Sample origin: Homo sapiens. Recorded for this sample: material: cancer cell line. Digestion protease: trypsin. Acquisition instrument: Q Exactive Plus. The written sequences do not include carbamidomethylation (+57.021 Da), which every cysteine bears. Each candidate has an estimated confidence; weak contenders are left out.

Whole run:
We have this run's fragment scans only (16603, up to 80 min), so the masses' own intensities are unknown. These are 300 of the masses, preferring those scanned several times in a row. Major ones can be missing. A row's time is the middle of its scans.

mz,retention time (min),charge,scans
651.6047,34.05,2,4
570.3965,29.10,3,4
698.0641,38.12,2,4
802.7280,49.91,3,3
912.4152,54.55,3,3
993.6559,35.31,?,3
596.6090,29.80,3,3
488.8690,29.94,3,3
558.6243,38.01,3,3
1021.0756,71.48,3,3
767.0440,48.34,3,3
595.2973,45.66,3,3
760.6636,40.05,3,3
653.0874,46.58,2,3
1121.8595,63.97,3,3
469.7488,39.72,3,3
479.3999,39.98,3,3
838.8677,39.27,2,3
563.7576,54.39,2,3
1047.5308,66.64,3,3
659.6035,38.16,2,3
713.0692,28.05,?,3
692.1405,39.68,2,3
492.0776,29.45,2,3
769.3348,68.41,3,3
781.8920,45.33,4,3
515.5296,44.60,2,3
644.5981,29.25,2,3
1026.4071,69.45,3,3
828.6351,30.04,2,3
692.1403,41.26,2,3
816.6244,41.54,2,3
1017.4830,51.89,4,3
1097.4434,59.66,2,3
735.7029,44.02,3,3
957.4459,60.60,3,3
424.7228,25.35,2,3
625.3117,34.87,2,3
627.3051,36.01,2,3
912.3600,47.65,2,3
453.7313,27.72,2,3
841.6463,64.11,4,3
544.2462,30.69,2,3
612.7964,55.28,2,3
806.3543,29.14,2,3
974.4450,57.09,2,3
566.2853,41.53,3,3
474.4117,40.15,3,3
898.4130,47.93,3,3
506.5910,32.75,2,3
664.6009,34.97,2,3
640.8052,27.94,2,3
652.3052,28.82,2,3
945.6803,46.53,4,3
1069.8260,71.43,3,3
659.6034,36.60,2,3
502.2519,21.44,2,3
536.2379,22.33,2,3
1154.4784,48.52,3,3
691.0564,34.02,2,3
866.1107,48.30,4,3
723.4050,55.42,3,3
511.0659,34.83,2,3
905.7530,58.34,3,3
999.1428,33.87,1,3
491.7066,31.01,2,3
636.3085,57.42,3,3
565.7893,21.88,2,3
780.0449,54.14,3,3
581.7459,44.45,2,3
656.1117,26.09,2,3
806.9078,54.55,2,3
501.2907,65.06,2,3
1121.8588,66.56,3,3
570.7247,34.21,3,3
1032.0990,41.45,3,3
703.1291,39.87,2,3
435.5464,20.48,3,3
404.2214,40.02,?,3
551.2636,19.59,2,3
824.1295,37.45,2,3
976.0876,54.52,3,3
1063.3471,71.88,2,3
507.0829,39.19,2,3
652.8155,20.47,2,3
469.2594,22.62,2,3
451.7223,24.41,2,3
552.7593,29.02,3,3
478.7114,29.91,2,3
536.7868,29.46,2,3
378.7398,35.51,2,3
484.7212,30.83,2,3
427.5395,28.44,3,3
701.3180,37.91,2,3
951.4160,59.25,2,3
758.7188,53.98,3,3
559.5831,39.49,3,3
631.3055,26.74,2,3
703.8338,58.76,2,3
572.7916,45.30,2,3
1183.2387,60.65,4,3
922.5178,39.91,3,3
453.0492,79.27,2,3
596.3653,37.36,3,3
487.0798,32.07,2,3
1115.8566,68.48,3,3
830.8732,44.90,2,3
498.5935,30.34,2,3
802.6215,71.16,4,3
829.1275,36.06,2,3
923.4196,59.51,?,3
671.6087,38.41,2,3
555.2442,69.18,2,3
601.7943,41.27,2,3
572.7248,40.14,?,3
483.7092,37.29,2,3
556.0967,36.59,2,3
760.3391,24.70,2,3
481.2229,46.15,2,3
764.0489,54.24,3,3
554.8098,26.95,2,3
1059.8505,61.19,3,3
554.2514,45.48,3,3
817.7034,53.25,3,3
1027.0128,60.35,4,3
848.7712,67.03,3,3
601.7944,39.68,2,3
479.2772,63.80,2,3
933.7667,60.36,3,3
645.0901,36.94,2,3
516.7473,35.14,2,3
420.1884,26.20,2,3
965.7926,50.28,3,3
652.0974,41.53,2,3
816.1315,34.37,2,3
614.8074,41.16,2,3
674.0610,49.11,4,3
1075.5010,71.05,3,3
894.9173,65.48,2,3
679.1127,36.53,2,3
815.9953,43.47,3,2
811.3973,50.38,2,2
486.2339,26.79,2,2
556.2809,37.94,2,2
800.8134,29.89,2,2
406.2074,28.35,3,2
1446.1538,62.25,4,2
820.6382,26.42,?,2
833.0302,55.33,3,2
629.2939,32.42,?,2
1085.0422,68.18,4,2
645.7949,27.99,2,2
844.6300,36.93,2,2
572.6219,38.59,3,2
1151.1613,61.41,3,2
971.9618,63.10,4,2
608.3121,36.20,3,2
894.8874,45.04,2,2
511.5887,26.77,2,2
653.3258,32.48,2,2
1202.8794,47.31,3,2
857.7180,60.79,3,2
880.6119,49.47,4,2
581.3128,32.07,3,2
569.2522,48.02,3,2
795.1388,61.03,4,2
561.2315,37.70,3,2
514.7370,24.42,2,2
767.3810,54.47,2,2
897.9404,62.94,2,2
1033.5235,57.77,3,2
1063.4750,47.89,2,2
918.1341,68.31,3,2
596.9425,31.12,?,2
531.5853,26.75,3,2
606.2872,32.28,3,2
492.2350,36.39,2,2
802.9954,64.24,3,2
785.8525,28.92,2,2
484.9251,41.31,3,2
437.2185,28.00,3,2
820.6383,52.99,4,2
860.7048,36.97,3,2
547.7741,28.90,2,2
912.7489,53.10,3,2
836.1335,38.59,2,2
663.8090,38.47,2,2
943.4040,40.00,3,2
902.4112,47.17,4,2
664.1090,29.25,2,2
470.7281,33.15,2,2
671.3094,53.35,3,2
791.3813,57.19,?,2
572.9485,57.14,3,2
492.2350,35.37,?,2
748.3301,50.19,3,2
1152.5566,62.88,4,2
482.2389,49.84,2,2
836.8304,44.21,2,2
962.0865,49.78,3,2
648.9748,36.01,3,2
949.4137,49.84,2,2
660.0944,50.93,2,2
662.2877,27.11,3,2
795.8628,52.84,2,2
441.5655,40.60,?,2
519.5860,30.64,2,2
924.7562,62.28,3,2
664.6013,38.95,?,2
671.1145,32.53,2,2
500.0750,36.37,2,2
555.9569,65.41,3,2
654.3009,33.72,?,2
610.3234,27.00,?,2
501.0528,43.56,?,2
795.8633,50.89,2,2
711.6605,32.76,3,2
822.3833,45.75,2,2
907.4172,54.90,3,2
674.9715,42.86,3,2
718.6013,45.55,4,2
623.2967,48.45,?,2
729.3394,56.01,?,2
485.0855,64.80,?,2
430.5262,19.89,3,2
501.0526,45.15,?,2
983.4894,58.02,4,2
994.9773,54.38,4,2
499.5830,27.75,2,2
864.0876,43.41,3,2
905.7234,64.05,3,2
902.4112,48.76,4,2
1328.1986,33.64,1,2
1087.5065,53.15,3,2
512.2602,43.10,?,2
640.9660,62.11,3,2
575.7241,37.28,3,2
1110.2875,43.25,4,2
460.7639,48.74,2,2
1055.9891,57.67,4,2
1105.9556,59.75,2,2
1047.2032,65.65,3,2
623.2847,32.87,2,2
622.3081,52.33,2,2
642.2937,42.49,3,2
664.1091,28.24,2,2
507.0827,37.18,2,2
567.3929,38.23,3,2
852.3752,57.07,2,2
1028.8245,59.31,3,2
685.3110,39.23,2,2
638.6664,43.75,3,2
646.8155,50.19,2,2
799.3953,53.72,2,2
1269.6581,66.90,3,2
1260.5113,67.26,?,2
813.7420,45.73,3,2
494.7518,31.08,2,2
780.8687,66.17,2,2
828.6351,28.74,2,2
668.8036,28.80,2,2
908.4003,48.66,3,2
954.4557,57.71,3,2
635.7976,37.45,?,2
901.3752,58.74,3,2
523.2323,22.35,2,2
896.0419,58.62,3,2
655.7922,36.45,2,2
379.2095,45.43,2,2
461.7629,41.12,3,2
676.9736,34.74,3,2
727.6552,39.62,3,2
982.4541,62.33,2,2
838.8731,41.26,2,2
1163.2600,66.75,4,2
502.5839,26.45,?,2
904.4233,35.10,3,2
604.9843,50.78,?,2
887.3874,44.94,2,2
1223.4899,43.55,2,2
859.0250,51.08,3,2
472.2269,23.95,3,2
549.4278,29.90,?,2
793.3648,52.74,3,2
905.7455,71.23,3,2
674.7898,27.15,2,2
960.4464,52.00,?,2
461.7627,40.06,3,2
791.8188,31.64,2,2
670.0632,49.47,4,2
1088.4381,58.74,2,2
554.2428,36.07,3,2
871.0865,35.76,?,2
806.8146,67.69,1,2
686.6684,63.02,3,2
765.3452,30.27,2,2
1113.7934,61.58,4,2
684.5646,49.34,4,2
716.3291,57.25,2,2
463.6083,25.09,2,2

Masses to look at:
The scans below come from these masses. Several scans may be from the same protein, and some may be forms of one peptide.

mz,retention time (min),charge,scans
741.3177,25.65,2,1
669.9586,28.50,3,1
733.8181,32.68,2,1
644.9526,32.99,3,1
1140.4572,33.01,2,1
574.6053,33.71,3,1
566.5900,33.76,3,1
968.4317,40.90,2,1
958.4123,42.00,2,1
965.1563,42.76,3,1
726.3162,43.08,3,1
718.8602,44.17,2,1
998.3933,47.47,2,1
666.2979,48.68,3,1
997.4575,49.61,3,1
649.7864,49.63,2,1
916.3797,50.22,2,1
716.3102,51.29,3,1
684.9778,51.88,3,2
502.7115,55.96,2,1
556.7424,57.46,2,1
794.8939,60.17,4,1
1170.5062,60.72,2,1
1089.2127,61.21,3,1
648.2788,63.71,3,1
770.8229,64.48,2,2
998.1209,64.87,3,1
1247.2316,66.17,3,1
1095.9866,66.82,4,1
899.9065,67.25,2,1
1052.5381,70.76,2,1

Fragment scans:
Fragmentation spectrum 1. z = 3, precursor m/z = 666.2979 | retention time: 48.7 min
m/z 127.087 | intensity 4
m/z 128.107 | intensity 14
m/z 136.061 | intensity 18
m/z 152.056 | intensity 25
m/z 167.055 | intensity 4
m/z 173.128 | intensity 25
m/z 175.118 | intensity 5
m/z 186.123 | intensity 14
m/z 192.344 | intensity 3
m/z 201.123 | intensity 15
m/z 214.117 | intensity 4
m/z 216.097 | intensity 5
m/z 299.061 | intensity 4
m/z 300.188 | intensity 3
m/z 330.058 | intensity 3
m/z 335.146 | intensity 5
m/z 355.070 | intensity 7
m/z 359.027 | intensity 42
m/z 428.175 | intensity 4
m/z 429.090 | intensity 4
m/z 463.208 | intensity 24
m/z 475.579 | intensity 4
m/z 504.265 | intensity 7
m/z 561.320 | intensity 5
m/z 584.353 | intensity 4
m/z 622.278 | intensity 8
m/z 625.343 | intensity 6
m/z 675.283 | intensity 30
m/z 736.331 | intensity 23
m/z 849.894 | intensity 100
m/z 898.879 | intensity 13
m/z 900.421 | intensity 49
Best hit: VTGGLLDRLDDS(ph)PDQCR - 0.99
Peak labels: 173.13 = a2; 175.12 = y1; 201.12 = b2; 216.10 = int(TGG); 335.15 = y2; 463.21 = y3; 622.28 = y10-H3PO4²⁺; 675.28 = y5; 736.33 = y12-H3PO4²⁺; 849.89 = y15-H3PO4²⁺; 898.88 = y15²⁺; 900.42 = y16-H3PO4²⁺

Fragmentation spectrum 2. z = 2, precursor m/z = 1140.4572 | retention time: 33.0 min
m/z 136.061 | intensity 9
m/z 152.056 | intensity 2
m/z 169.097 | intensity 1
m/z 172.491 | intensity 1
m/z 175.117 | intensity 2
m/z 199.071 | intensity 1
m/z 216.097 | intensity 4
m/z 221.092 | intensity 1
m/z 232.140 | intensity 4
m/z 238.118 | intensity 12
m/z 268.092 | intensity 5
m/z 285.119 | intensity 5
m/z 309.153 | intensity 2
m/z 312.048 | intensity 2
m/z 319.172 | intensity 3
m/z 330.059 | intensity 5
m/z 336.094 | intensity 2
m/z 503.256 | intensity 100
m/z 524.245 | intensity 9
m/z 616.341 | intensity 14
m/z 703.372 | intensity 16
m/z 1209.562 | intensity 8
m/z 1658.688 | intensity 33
Best hit: SQS(ph)PAASDCSSSSSSASLPSSGR - 0.90
Peak labels: 169.10 = int(PA); 175.12 = y1; 199.07 = b2-NH3; 216.10 = b2; 232.14 = y2; 285.12 = b3-H3PO4; 319.17 = y3; 336.09 = int(S(ph)PA); 503.26 = y5; 524.25 = b6-H3PO4; 616.34 = y6; 703.37 = y7; 1209.56 = y13; 1658.69 = y17

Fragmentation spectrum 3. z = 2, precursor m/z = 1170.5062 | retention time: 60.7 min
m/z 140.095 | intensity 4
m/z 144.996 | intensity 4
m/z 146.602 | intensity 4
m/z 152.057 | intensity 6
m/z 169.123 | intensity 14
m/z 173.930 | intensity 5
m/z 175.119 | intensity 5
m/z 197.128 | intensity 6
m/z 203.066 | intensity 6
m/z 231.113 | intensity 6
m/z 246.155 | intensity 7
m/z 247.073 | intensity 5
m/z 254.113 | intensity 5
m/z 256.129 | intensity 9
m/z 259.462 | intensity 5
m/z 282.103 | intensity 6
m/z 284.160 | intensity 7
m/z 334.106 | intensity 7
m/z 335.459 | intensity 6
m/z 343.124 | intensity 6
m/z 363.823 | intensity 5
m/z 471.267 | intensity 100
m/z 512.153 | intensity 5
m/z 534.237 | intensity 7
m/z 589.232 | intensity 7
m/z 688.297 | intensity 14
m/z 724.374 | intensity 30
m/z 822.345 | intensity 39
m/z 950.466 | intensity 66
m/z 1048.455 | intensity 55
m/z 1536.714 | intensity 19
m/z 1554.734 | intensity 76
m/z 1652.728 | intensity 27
Best hit: SAMDSPVPASMFAPEPSS(ph)PGAAR - 0.85; alternatively SAMDSPVPASMFAPEPS(ph)SPGAAR - 0.05
Too few site-determining ions to place the modification firmly.
Peak labels, taking the likeliest candidate: 175.12 = y1; 197.13 = int(PV); 203.07 = int(DS); 246.16 = y2; 247.07 = int(MD); 256.13 = int(PAS); 284.16 = int(SPV); 334.11 = int(MDS); 471.27 = y5; 534.24 = int(PASMF); 589.23 = b6; 688.30 = b7; 724.37 = y8-H3PO4; 822.35 = y8; 950.47 = y10-H3PO4; 1048.46 = y10; 1554.73 = y16-H3PO4; 1652.73 = y16

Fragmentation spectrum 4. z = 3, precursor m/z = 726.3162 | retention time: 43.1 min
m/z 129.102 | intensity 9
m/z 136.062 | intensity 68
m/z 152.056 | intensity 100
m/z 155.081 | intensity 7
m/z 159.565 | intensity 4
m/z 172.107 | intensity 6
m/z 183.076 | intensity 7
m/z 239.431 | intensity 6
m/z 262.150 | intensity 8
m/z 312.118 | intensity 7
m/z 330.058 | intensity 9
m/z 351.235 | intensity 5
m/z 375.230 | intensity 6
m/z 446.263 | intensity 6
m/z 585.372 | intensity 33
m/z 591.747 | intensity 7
Best hit: QAEMGTQEKS(ph)PGTS(ph)PLLSR - 0.40; alternatively QAEMGTQEKS(ph)PGT(ph)SPLLSR - 0.05; alternatively QAEMGTQEKSPGT(ph)S(ph)PLLSR - 0.05
Too few site-determining ions to place the modification firmly.
Peak labels, taking the likeliest candidate: 172.11 = a2; 183.08 = b2-NH3; 262.15 = y2; 312.12 = b3-NH3; 375.23 = y3; 585.37 = y5

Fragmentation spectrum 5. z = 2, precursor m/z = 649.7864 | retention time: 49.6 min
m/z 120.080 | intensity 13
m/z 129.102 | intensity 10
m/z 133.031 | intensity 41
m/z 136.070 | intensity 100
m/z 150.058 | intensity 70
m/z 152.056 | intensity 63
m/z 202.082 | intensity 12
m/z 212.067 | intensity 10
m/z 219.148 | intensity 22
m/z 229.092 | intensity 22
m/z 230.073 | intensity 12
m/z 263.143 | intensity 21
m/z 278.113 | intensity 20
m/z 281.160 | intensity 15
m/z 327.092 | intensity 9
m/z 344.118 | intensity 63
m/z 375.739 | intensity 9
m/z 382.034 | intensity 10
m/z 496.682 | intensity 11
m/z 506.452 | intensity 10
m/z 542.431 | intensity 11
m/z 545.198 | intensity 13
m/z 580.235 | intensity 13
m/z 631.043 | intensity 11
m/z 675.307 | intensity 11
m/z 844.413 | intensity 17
Best hit: DNNLS(ph)CALRR - 0.60
Peak labels: 202.08 = a2; 212.07 = b2-H2O; 230.07 = b2; 327.09 = b3-NH3; 344.12 = b3

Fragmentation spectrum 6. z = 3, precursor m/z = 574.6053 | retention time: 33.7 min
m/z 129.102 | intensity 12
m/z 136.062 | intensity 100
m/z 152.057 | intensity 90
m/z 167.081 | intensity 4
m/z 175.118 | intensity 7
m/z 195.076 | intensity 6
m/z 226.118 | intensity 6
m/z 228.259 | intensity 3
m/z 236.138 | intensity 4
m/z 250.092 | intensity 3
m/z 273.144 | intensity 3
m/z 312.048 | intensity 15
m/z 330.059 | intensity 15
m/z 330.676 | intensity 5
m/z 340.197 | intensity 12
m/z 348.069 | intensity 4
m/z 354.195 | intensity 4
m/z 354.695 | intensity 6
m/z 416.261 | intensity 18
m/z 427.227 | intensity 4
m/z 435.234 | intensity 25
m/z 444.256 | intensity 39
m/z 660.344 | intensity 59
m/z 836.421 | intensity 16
Best hit: RTSVPS(ph)PEQPQPYR - 0.90
Peak labels: 175.12 = y1; 330.68 = y5²⁺; 354.20 = b7-H3PO4²⁺; 416.26 = a4; 427.23 = b4-NH3; 435.23 = y3; 444.26 = b4; 660.34 = y5; 836.42 = b8-H3PO4

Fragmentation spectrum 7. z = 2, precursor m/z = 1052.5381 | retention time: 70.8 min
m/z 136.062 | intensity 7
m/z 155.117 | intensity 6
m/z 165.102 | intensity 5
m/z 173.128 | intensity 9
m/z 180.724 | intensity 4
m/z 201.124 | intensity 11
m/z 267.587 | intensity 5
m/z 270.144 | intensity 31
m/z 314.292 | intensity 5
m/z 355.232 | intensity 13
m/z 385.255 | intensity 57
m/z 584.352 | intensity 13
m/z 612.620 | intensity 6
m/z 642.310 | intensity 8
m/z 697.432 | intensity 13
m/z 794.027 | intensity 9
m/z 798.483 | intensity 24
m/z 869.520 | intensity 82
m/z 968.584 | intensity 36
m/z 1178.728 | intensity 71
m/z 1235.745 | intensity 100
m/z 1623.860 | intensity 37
Best hit: SIS(ph)LGDSEGPIVATLAQPLR - 0.75; alternatively S(ph)ISLGDSEGPIVATLAQPLR - 0.20
Too few site-determining ions to place the modification firmly.
Peak labels, taking the likeliest candidate: 173.13 = a2; 201.12 = b2; 270.14 = b3-H3PO4; 385.26 = y3; 584.35 = y5; 642.31 = b7-H3PO4; 697.43 = y6; 798.48 = y7; 869.52 = y8; 968.58 = y9; 1178.73 = y11; 1235.75 = y12; 1623.86 = y16

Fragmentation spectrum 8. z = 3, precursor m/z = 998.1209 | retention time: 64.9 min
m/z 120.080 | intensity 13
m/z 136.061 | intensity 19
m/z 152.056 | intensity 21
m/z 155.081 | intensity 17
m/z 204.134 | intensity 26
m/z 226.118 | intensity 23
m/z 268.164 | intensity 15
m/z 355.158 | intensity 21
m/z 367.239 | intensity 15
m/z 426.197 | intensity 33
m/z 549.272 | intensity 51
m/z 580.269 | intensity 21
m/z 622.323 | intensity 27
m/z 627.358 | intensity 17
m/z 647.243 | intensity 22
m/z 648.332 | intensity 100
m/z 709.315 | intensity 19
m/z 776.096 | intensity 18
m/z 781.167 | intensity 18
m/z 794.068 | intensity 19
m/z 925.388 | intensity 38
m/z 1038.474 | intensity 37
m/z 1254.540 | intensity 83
Best hit: S(ph)PDPGIVPQEAPVGNSLSELSEENFDGK - 0.90
Peak labels: 120.08 = Imm-F; 155.08 = int(PG); 204.13 = y2; 226.12 = int(PQ); 268.16 = int(PGI); 355.16 = y6²⁺; 426.20 = int(PQEA); 549.27 = b6-H3PO4; 580.27 = y5; 647.24 = b6; 648.33 = b7-H3PO4; 709.32 = y6; 925.39 = y8; 1038.47 = y9; 1254.54 = y11

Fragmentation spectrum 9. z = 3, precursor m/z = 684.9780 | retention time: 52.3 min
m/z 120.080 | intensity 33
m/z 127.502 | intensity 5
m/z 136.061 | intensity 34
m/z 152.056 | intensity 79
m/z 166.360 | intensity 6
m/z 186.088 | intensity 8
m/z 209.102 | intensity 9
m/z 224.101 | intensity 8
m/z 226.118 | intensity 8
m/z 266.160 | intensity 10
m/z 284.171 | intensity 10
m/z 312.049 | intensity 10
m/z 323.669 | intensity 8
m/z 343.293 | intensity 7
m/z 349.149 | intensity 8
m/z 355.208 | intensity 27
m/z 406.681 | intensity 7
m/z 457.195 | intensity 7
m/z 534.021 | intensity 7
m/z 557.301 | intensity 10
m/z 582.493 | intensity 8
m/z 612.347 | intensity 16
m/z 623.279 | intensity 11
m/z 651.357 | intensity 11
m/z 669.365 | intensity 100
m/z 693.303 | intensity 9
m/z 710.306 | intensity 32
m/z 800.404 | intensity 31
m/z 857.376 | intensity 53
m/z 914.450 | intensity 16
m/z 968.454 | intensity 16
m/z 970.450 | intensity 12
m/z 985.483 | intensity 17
Best hit: S(ph)PTGPSNSFLANMGGTVAHK - 0.65; alternatively SPTGPS(ph)NSFLANMGGTVAHK - 0.10; alternatively SPTGPSNS(ph)FLANMGGTVAHK - 0.10; alternatively SPT(ph)GPSNSFLANMGGTVAHK - 0.10
Too few site-determining ions to place the modification firmly.
Peak labels, taking the likeliest candidate: 120.08 = Imm-F; 186.09 = int(AN); 209.10 = int(AH); 266.16 = y2-H2O; 284.17 = y2; 349.15 = int(NSF); 355.21 = y3; 612.35 = y6; 623.28 = b7-H3PO4; 651.36 = y7-H2O; 669.37 = y7; 710.31 = b8-H3PO4; 800.40 = y8; 857.38 = b9-H3PO4; 914.45 = y9; 968.45 = y10-NH3; 970.45 = b10-H3PO4; 985.48 = y10

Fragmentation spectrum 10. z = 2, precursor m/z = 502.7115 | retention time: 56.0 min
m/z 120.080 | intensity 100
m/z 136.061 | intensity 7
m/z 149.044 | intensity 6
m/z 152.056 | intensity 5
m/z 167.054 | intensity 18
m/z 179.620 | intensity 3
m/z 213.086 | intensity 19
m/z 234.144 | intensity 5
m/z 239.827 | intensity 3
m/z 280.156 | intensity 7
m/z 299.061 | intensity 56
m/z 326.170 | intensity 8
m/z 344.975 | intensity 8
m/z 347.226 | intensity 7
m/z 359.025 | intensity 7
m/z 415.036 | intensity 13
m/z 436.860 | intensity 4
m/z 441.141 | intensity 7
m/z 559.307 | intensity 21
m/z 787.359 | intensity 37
Best hit: FS(ph)MPDLSK - 0.90
Peak labels: 120.08 = Imm-F; 213.09 = int(PD); 234.14 = y2; 280.16 = y5²⁺; 326.17 = int(PDL); 347.23 = y3; 559.31 = y5

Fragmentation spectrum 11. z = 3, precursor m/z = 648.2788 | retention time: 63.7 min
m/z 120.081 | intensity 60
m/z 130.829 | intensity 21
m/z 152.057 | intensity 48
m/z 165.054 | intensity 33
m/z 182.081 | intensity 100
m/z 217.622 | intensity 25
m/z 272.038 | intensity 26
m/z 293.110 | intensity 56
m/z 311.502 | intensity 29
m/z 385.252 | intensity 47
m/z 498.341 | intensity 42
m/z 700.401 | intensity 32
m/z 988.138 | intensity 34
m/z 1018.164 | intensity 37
Best hit: WS(ph)GNEPTDEFSDLPLR - 0.35; alternatively WSGNEPT(ph)DEFSDLPLR - 0.20
Too few site-determining ions to place the modification firmly.
Peak labels, taking the likeliest candidate: 120.08 = Imm-F; 385.25 = y3; 498.34 = y4; 700.40 = y6

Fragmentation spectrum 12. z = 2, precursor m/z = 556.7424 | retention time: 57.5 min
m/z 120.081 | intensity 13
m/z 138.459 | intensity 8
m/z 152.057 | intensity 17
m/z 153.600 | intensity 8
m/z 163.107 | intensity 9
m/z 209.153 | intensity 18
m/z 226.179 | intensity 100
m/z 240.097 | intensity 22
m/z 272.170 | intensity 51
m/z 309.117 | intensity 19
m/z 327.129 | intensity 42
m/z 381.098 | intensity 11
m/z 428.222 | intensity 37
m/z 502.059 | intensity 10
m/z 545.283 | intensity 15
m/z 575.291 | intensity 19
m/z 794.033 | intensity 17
Best hit: (pyro)-QQSLFSS(ph)PR - 0.85; alternatively (pyro)-QQSLFS(ph)SPR - 0.15
Too few site-determining ions to place the modification firmly.
Peak labels, taking the likeliest candidate: 120.08 = Imm-F; 240.10 = b2; 272.17 = y2; 309.12 = b3-H2O; 327.13 = b3; 428.22 = y4-H3PO4; 575.29 = y5-H3PO4

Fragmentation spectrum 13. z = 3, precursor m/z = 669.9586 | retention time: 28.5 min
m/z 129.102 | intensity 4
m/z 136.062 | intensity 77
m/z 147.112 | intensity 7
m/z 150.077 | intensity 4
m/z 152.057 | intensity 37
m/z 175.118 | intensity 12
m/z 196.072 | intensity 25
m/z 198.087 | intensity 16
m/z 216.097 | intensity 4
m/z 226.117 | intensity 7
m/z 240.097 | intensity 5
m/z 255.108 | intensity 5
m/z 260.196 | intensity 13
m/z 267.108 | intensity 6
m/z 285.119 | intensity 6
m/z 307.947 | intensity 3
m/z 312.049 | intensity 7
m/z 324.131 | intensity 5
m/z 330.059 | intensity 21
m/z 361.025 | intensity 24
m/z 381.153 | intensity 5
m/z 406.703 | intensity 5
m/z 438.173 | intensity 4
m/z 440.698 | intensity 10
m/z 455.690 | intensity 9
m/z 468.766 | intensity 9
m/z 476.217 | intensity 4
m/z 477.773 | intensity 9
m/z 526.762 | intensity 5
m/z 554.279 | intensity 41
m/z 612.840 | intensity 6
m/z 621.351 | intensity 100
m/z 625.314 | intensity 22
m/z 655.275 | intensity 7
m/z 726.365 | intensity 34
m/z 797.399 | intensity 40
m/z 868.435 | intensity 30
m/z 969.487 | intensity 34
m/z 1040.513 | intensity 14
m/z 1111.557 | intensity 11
Best hit: GSS(ph)AGGGGSGAAAATAATAGGQHR - 0.40; alternatively GS(ph)SAGGGGSGAAAATAATAGGQHR - 0.30; alternatively GSSAGGGGS(ph)GAAAATAATAGGQHR - 0.20
Too few site-determining ions to place the modification firmly.
Peak labels, taking the likeliest candidate: 175.12 = y1; 198.09 = int(SGA-H2O); 216.10 = int(SGA); 285.12 = b4-H3PO4; 554.28 = y5; 625.31 = y6; 726.37 = y7; 797.40 = y8; 868.44 = y9; 969.49 = y10; 1040.51 = y11; 1111.56 = y12

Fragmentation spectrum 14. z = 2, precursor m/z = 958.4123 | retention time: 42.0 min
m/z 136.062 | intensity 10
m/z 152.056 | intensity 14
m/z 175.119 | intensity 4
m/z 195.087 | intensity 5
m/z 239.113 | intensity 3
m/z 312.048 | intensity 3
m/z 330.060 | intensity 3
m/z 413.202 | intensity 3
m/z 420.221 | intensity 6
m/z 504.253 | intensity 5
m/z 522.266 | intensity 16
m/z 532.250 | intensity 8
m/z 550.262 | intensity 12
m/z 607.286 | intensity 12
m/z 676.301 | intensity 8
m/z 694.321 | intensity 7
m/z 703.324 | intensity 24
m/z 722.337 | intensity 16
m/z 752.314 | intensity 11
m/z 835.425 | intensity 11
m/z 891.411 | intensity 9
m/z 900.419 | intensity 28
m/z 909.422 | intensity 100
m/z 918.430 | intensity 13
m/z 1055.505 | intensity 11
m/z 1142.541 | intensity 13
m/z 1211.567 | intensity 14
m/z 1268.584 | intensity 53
Best hit: (pyro)-QSLTHGS(ph)SGYINSTGSTR - 0.95; alternatively (pyro)-QSLTHGSS(ph)GYINSTGSTR - 0.05
Too few site-determining ions to place the modification firmly.
Peak labels, taking the likeliest candidate: 175.12 = y1; 195.09 = int(HG); 239.11 = int(TH); 413.20 = b4; 420.22 = y4; 522.27 = a5; 532.25 = b5-H2O; 550.26 = b5; 607.29 = b6; 676.30 = b7-H3PO4; 703.32 = y14-H3PO4²⁺; 722.34 = y7; 752.31 = y14²⁺; 835.43 = y8; 909.42 = prec-H3PO4²⁺; 1055.51 = y10; 1142.54 = y11; 1211.57 = y12-H3PO4; 1268.58 = y13-H3PO4

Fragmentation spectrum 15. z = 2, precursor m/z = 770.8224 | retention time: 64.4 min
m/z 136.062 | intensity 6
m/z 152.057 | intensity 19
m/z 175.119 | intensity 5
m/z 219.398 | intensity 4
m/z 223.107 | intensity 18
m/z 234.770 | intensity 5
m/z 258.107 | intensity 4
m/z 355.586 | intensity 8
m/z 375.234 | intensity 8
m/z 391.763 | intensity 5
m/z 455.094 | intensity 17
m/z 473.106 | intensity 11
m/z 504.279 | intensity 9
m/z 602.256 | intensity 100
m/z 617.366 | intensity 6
Best hit: SYSPY(ph)DMLESIR - 0.70; alternatively SYS(ph)PYDMLESIR - 0.15
Too few site-determining ions to place the modification firmly.
Peak labels, taking the likeliest candidate: 175.12 = y1; 223.11 = a2; 375.23 = y3; 504.28 = y4; 602.26 = y9²⁺; 617.37 = y5

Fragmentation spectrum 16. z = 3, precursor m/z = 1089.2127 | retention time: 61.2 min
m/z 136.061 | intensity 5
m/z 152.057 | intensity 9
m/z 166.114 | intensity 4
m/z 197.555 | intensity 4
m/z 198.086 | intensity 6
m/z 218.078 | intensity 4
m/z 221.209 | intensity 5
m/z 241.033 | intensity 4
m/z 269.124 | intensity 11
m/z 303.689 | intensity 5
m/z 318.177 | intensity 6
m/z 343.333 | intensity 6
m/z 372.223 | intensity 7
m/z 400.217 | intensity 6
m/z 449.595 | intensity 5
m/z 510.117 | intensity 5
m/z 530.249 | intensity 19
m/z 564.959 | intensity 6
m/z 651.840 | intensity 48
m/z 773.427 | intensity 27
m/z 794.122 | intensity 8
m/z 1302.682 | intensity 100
Best hit: AGSALPGFANS(ph)PAGSTSVVLVPPAHGTLVPDGNK - 0.35; alternatively AGSALPGFANSPAGSTS(ph)VVLVPPAHGTLVPDGNK - 0.10; alternatively AGSALPGFANSPAGS(ph)TSVVLVPPAHGTLVPDGNK - 0.10; alternatively AGSALPGFANSPAGST(ph)SVVLVPPAHGTLVPDGNK - 0.05
Too few site-determining ions to place the modification firmly.
Peak labels, taking the likeliest candidate: 198.09 = b3-H2O; 269.12 = b4-H2O; 318.18 = y3; 372.22 = a5; 400.22 = b5; 530.25 = y5; 651.84 = y13²⁺; 1302.68 = y13

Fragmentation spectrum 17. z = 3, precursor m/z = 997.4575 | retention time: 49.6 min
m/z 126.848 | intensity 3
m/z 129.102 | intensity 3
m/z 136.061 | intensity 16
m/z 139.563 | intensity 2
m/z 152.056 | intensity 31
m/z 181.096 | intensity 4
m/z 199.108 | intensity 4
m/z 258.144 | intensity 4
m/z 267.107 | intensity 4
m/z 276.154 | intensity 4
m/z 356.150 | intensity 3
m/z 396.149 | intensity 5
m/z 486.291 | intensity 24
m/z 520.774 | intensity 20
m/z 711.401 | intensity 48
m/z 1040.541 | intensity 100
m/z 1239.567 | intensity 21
Best hit: KEEPEPETEAVSSS(ph)QEIPTMPQPIEK - 0.25; alternatively KEEPEPETEAVSS(ph)SQEIPTMPQPIEK - 0.20; alternatively KEEPEPETEAVS(ph)SSQEIPTMPQPIEK - 0.10
Too few site-determining ions to place the modification firmly.
Peak labels, taking the likeliest candidate: 129.10 = y1-H2O; 181.10 = int(PT-H2O); 199.11 = int(PT); 258.14 = b2; 276.15 = y2; 486.29 = y4; 520.77 = y9²⁺; 711.40 = y6; 1040.54 = y9; 1239.57 = b11

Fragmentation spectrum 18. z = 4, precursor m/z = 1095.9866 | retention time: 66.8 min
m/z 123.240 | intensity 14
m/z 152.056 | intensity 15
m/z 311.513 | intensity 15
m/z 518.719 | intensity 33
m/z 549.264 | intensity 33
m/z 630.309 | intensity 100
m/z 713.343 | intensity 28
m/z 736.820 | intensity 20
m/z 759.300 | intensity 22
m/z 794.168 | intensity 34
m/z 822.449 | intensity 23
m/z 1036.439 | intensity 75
Best hit: FATSLPHFPGCAGPTEDELSLPEGPS(ph)VPSSSLPQT(ph)PEQEK - 0.15; alternatively FATS(ph)LPHFPGCAGPTEDELSLPEGPSVPSSSLPQT(ph)PEQEK - 0.10; alternatively FATSLPHFPGCAGPTEDELS(ph)LPEGPSVPSSSLPQT(ph)PEQEK - 0.10; alternatively FAT(ph)SLPHFPGCAGPTEDELSLPEGPSVPSSSLPQT(ph)PEQEK - 0.05
Too few site-determining ions to place the modification firmly.
Peak labels, taking the likeliest candidate: 518.72 = y8²⁺; 630.31 = y5; 713.34 = y6-H3PO4; 1036.44 = y8

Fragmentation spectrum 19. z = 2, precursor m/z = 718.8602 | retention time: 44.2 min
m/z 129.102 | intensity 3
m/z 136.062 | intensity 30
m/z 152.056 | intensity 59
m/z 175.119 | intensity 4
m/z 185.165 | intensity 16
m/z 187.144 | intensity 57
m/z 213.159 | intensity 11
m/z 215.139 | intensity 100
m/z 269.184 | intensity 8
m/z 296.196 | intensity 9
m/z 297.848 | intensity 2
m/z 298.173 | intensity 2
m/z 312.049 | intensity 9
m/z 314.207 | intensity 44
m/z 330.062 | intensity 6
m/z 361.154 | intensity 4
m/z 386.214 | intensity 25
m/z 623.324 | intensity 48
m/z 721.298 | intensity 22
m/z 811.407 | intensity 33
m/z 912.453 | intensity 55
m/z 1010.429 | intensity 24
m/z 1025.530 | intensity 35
Best hit: TLVITSTPAS(ph)PNR - 0.99
Peak labels: 175.12 = y1; 185.17 = int(LV-CO); 187.14 = a2; 213.16 = int(LV); 215.14 = b2; 296.20 = b3-H2O; 314.21 = b3; 361.15 = y6²⁺; 386.21 = y3; 623.32 = y6-H3PO4; 721.30 = y6; 811.41 = y8-H3PO4; 912.45 = y9-H3PO4; 1010.43 = y9; 1025.53 = y10-H3PO4

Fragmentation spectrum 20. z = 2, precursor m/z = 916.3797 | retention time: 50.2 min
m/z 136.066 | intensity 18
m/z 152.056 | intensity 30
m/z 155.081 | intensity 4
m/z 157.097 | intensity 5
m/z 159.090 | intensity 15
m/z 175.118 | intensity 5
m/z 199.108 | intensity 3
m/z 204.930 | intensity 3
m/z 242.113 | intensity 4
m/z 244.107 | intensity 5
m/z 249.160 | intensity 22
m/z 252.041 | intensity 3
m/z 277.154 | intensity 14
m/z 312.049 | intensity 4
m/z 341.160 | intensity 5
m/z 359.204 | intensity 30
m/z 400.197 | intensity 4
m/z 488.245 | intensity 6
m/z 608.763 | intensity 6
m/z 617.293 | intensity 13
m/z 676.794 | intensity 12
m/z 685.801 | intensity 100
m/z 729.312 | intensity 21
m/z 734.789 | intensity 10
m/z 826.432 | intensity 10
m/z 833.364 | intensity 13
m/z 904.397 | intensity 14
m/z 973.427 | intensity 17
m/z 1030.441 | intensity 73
Best hit: YLSPGWGS(ph)ASEEEPSR - 0.99
Peak labels: 155.08 = int(PG); 159.09 = Imm-W; 175.12 = y1; 242.11 = int(SPG); 244.11 = int(GW); 249.16 = a2; 277.15 = b2; 341.16 = int(PGW); 359.20 = y3; 488.25 = y4; 608.76 = y11-H3PO4²⁺; 617.29 = y5; 685.80 = y13-H3PO4²⁺; 729.31 = y6-NH3; 734.79 = y13²⁺; 833.36 = y7; 904.40 = y8; 973.43 = y9-H3PO4; 1030.44 = y10-H3PO4

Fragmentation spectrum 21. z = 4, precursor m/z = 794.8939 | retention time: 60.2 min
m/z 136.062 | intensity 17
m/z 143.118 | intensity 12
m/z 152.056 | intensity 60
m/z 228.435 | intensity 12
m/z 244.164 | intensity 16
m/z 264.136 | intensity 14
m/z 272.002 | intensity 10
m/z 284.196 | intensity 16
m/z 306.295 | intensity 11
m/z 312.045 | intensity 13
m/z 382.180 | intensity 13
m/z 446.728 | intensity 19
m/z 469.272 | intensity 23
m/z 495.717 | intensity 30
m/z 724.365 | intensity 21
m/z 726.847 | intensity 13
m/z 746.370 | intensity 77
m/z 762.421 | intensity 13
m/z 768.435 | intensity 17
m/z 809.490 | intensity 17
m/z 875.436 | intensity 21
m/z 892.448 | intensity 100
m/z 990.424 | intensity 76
Best hit: GLLAQGLRPES(ph)PPPAGPLLNGAPAGES(ph)PQPK - 0.60
Peak labels: 143.12 = a2; 244.16 = y2; 284.20 = b3; 446.73 = y9-H3PO4²⁺; 469.27 = y4; 495.72 = y9²⁺; 724.37 = y7-H3PO4; 762.42 = b16-H3PO4²⁺; 809.49 = b8; 892.45 = y9-H3PO4; 990.42 = y9

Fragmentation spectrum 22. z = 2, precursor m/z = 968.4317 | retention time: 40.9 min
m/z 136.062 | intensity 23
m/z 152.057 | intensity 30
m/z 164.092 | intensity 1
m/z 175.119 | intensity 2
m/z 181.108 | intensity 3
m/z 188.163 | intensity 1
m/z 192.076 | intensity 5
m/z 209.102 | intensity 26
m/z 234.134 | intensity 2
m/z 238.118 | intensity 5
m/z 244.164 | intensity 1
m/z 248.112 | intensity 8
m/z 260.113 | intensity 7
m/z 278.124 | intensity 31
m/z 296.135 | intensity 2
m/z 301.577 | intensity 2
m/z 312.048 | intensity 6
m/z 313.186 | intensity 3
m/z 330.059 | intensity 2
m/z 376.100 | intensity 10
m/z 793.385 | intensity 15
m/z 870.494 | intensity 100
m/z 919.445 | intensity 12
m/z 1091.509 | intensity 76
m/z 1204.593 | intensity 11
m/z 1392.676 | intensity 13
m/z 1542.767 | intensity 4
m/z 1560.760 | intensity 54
Best hit: AHS(ph)PASTLPNSPGSTFER - 0.90
Peak labels: 175.12 = y1; 181.11 = a2; 209.10 = b2; 278.12 = b3-H3PO4; 376.10 = b3; 793.39 = y7; 919.45 = prec-H3PO4²⁺; 1091.51 = y10; 1204.59 = y11; 1392.68 = y13; 1560.76 = y15

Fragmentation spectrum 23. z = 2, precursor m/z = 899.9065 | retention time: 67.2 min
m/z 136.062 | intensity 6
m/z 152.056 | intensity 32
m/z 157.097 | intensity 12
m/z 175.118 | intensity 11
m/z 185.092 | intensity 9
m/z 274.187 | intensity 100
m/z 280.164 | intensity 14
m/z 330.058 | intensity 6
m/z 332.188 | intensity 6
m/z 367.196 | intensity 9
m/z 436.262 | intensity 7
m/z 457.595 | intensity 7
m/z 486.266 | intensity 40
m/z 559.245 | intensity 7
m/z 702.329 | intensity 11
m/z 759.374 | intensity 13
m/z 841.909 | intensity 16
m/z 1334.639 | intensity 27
Best hit: SPLS(ph)PTETFSWPDVR - 0.90; alternatively S(ph)PLSPTETFSWPDVR - 0.10
Too few site-determining ions to place the modification firmly.
Peak labels, taking the likeliest candidate: 157.10 = a2; 175.12 = y1; 185.09 = b2; 274.19 = y2; 280.16 = b3-H2O; 367.20 = b4-H3PO4; 486.27 = y4; 702.33 = y12-H3PO4²⁺; 759.37 = y6; 1334.64 = y11

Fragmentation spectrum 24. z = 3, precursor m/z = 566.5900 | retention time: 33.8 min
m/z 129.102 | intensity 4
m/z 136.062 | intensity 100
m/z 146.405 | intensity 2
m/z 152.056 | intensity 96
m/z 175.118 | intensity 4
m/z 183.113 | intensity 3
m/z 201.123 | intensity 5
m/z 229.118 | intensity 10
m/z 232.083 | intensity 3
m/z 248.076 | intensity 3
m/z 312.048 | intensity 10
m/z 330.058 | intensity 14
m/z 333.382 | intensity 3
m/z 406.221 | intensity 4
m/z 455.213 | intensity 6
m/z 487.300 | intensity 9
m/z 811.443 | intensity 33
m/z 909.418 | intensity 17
Best hit: IDAGTMAEPSAS(ph)PSKR - 0.70; alternatively IDAGTMAEPS(ph)ASPSKR - 0.15
Too few site-determining ions to place the modification firmly.
Peak labels, taking the likeliest candidate: 175.12 = y1; 201.12 = a2; 229.12 = b2; 406.22 = y8-H3PO4²⁺; 455.21 = y8²⁺; 487.30 = y4; 811.44 = y8-H3PO4; 909.42 = y8

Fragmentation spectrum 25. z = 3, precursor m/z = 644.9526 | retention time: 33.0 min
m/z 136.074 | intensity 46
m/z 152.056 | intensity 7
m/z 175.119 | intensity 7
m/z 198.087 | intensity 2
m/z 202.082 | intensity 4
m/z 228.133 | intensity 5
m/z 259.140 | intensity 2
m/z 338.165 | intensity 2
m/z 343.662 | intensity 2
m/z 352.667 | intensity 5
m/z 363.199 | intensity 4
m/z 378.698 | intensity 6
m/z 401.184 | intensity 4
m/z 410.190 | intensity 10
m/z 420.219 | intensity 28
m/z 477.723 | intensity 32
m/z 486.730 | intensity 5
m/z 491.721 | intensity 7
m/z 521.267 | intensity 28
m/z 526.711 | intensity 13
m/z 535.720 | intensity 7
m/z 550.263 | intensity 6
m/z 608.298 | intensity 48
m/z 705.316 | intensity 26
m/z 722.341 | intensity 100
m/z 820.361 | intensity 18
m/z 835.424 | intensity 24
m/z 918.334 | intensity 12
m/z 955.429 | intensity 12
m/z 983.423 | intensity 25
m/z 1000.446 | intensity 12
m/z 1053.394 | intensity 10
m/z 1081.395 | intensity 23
Best hit: QSLTHGS(ph)SGYINSTGSTR - 0.40; alternatively QSLTHGSS(ph)GYINSTGSTR - 0.25; alternatively QS(ph)LTHGSSGYINSTGSTR - 0.15; alternatively QSLT(ph)HGSSGYINSTGSTR - 0.10
Too few site-determining ions to place the modification firmly.
Peak labels, taking the likeliest candidate: 136.07 = Imm-Y; 175.12 = y1; 198.09 = b2-H2O; 202.08 = int(NS); 228.13 = int(IN); 259.14 = y2-NH3; 352.67 = y7-H2O²⁺; 363.20 = y3; 420.22 = y4; 521.27 = y5; 550.26 = b5-NH3; 608.30 = y6; 705.32 = y7-NH3; 722.34 = y7; 835.42 = y8; 918.33 = b9-NH3; 1000.45 = b10-H3PO4; 1081.40 = b10-NH3

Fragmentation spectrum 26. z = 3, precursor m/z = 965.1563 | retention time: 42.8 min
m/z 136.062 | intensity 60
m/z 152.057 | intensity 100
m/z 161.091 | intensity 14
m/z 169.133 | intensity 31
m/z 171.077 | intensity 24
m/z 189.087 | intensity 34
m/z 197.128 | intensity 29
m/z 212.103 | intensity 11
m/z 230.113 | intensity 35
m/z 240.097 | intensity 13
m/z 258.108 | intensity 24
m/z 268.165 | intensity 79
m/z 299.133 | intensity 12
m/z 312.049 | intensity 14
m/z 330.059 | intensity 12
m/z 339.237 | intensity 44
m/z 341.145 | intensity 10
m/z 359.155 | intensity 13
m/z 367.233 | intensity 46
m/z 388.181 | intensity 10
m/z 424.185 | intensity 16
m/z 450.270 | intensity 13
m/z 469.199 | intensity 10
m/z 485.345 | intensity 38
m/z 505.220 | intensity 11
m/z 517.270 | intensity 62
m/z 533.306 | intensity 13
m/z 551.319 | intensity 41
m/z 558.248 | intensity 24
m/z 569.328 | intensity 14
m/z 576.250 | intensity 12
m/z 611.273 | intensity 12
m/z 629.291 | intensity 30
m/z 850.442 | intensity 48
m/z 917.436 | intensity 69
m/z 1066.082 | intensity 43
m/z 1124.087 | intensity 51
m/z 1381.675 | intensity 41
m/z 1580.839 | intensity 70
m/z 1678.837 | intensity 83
Best hit: TSSTQAAPVAVTTPTVSSGQATPTS(ph)PIKK - 0.80; alternatively TSSTQAAPVAVTTPTVSSGQATPT(ph)SPIKK - 0.05
Too few site-determining ions to place the modification firmly.
Peak labels, taking the likeliest candidate: 161.09 = a2; 171.08 = b2-H2O; 189.09 = b2; 258.11 = b3-H2O; 268.17 = int(APV); 339.24 = int(PIK); 359.16 = b4-H2O; 367.23 = int(PVAV); 388.18 = int(STQA); 485.35 = y4; 505.22 = b5; 558.25 = b6-H2O; 569.33 = int(PVAVTT); 629.29 = b7-H2O; 850.44 = y7; 1124.09 = y22²⁺; 1381.68 = y13; 1678.84 = y16

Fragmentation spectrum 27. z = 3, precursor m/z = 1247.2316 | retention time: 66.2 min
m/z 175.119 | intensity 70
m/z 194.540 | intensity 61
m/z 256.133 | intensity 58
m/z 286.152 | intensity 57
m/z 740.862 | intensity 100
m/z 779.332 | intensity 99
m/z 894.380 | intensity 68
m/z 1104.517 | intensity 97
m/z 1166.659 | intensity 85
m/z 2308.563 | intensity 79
Best hit: LAALKDEPQTVPDVPSFGES(ph)PPLS(ph)PIDMDTQER - 0.40; alternatively LAALKDEPQTVPDVPS(ph)FGESPPLS(ph)PIDMDTQER - 0.15
Too few site-determining ions to place the modification firmly.
Peak labels, taking the likeliest candidate: 175.12 = y1; 286.15 = y2-H2O; 740.86 = y13-H3PO4²⁺; 779.33 = y6; 894.38 = y7; 1104.52 = y9; 1166.66 = b11

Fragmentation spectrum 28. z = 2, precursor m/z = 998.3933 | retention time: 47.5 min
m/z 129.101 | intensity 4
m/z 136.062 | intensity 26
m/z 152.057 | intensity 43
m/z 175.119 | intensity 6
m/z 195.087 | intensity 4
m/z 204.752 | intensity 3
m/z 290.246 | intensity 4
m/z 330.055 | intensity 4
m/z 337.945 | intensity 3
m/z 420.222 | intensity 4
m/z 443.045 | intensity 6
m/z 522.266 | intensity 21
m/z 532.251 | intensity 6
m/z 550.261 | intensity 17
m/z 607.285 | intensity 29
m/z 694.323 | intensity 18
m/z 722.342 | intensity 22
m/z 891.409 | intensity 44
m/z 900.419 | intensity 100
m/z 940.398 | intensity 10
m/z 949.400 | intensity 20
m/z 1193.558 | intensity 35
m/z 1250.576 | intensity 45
Best hit: (pyro)-QSLTHGSS(ph)GY(ph)INSTGSTR - 0.45; alternatively (pyro)-QSLTHGS(ph)S(ph)GYINSTGSTR - 0.20; alternatively (pyro)-QSLTHGS(ph)SGY(ph)INSTGSTR - 0.10
Too few site-determining ions to place the modification firmly.
Peak labels, taking the likeliest candidate: 175.12 = y1; 420.22 = y4; 522.27 = a5; 532.25 = b5-H2O; 550.26 = b5; 607.29 = b6; 694.32 = b7; 722.34 = y7; 949.40 = prec-H3PO4²⁺

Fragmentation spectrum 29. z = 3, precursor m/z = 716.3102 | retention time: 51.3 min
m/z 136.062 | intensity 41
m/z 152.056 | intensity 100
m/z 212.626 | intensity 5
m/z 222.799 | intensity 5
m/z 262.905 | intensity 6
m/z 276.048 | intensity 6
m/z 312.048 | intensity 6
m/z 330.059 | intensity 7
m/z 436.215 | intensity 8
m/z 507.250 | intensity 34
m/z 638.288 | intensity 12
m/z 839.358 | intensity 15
Best hit: AMTLS(ph)PQEEVAAGQM(ox)ASSSR - 0.50; alternatively AMT(ph)LSPQEEVAAGQM(ox)ASSSR - 0.05
Too few site-determining ions to place the modification firmly.
Peak labels, taking the likeliest candidate: 436.22 = y4; 507.25 = y5; 839.36 = y8

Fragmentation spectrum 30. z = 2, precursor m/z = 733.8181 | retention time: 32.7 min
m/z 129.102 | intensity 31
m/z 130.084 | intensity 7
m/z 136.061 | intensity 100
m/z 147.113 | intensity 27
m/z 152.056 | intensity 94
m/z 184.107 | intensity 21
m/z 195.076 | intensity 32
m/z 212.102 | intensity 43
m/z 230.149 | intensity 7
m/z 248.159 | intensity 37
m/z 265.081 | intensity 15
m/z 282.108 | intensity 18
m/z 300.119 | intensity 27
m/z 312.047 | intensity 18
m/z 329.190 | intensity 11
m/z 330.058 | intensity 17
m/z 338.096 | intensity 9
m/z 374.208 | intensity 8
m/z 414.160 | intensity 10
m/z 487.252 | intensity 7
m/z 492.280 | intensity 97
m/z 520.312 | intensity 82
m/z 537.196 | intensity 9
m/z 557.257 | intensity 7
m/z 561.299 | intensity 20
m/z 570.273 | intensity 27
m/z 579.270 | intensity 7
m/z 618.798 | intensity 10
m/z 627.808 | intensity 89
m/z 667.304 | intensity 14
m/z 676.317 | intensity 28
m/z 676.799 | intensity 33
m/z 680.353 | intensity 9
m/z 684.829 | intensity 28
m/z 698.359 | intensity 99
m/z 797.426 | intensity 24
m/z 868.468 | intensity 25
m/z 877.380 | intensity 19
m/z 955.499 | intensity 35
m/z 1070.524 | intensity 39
Best hit: NPSDSAVHS(ph)PFTK - 0.99
Peak labels: 129.10 = y1-H2O; 130.08 = y1-NH3; 147.11 = y1; 184.11 = a2; 195.08 = b2-NH3; 212.10 = b2; 230.15 = y2-H2O; 248.16 = y2; 282.11 = b3-NH3; 300.12 = int(PSD); 414.16 = b4; 492.28 = y4; 557.26 = int(PSDSAV); 561.30 = y5-H3PO4; 627.81 = y12-H3PO4²⁺; 676.80 = y12²⁺; 684.83 = prec-H3PO4²⁺; 698.36 = y6-H3PO4; 797.43 = y7-H3PO4; 868.47 = y8-H3PO4; 877.38 = b9-H3PO4; 955.50 = y9-H3PO4; 1070.52 = y10-H3PO4

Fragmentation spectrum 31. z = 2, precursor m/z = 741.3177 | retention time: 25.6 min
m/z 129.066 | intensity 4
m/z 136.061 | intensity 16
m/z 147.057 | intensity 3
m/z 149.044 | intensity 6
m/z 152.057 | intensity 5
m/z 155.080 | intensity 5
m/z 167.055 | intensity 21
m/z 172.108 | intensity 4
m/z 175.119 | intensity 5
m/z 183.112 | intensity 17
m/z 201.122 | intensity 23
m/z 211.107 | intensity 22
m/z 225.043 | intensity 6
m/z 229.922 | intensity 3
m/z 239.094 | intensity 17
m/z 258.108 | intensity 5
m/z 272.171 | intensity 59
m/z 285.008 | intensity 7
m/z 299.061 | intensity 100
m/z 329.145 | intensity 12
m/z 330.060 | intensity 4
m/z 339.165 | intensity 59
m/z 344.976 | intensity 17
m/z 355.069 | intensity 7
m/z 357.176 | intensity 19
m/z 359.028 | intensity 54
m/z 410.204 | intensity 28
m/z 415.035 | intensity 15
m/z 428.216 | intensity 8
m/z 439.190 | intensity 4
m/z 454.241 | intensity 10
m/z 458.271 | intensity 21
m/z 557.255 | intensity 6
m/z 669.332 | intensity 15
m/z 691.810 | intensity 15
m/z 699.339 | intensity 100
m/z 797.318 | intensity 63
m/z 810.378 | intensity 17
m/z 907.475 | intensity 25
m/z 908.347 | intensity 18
Best hit: EVQAEQPSSSS(ph)PR - 0.80; alternatively EVQAEQPSS(ph)SSPR - 0.05; alternatively EVQAEQPSSS(ph)SPR - 0.05; alternatively EVQAEQPS(ph)SSSPR - 0.05
Too few site-determining ions to place the modification firmly.
Peak labels, taking the likeliest candidate: 175.12 = y1; 201.12 = a2; 211.11 = b2-H2O; 258.11 = int(EQ); 272.17 = y2; 329.15 = int(QAE); 339.17 = b3-H2O; 357.18 = b3; 410.20 = b4-H2O; 428.22 = b4; 557.26 = b5; 699.34 = y7-H3PO4; 797.32 = y7; 908.35 = y8-NH3

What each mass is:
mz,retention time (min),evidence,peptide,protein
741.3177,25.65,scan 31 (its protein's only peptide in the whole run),EVQAEQPSSSS(ph)PR (site uncertain),RBMX2 (rests on one peptide)
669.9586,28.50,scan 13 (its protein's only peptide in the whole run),GSS(ph)AGGGGSGAAAATAATAGGQHR (site uncertain),IFRD1 (rests on one peptide)
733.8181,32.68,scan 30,NPSDSAVHS(ph)PFTK,UBAP2L
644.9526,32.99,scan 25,QSLTHGS(ph)SGYINSTGSTR (site uncertain),COL17A1
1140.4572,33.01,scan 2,SQS(ph)PAASDCSSSSSSASLPSSGR,BAG3
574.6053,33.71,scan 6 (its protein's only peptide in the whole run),RTSVPS(ph)PEQPQPYR,DENND1A (rests on one peptide)
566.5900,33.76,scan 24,IDAGTMAEPSAS(ph)PSKR (site uncertain),C9orf40
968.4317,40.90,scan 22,AHS(ph)PASTLPNSPGSTFER,COL17A1
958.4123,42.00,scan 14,(pyro)-QSLTHGS(ph)SGYINSTGSTR (site uncertain),COL17A1
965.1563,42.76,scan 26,TSSTQAAPVAVTTPTVSSGQATPTS(ph)PIKK (site uncertain),PPP1R12A
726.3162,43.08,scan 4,QAEMGTQEKS(ph)PGTS(ph)PLLSR (only a guess),"LARP6, if the peptide is right"
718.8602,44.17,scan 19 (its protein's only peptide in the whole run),TLVITSTPAS(ph)PNR,RAB3IL1 (rests on one peptide)
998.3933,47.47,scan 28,(pyro)-QSLTHGSS(ph)GY(ph)INSTGSTR (only a guess),"COL17A1, if the peptide is right"
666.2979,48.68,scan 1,VTGGLLDRLDDS(ph)PDQCR,ANK3
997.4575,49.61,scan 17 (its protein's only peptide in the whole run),KEEPEPETEAVSSS(ph)QEIPTMPQPIEK (only a guess),"ZMYND11, if the peptide is right (rests on one peptide)"
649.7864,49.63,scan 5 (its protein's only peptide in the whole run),DNNLS(ph)CALRR (uncertain),"SH3PXD2A, if the peptide is right (rests on one peptide)"
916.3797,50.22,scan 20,YLSPGWGS(ph)ASEEEPSR,LARP6
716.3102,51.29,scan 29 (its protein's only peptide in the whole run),AMTLS(ph)PQEEVAAGQM(ox)ASSSR (uncertain),"TACC3, if the peptide is right (rests on one peptide)"
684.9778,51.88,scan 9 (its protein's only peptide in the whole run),S(ph)PTGPSNSFLANMGGTVAHK (site uncertain),RBM17 (rests on one peptide)
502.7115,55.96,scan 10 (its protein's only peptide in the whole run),FS(ph)MPDLSK,PRICKLE2 (rests on one peptide)
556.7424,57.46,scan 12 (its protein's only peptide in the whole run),(pyro)-QQSLFSS(ph)PR (site uncertain),KIF24 (rests on one peptide)
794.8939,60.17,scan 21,GLLAQGLRPES(ph)PPPAGPLLNGAPAGES(ph)PQPK (uncertain),"NIBAN2, if the peptide is right"
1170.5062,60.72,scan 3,SAMDSPVPASMFAPEPSS(ph)PGAAR (site uncertain),GTPBP1
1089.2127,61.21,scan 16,AGSALPGFANS(ph)PAGSTSVVLVPPAHGTLVPDGNK (only a guess),"SEC16A, if the peptide is right"
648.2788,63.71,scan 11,WS(ph)GNEPTDEFSDLPLR (only a guess),"LRCH3, if the peptide is right"
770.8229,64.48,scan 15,SYSPY(ph)DMLESIR (site uncertain),ANXA2 (or a close relative)
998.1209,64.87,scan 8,S(ph)PDPGIVPQEAPVGNSLSELSEENFDGK,SEC16A
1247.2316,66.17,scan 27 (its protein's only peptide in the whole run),LAALKDEPQTVPDVPSFGES(ph)PPLS(ph)PIDMDTQER (only a guess),"JUND, if the peptide is right (rests on one peptide)"
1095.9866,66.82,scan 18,FATSLPHFPGCAGPTEDELSLPEGPS(ph)VPSSSLPQT(ph)PEQEK (only a guess),"WDR62, if the peptide is right"
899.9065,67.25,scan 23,SPLS(ph)PTETFSWPDVR (site uncertain),PLEKHG3
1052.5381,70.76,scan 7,SIS(ph)LGDSEGPIVATLAQPLR (site uncertain),WDR62

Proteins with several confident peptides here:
- Scans 14, 22 and 25: 2 peptides of Collagen alpha-1(XVII) chain (COL17A1, Q9UMD9). These scans cover residues 55-72 and 83-100 of its 1497 residues. Scan 28 may belong here too.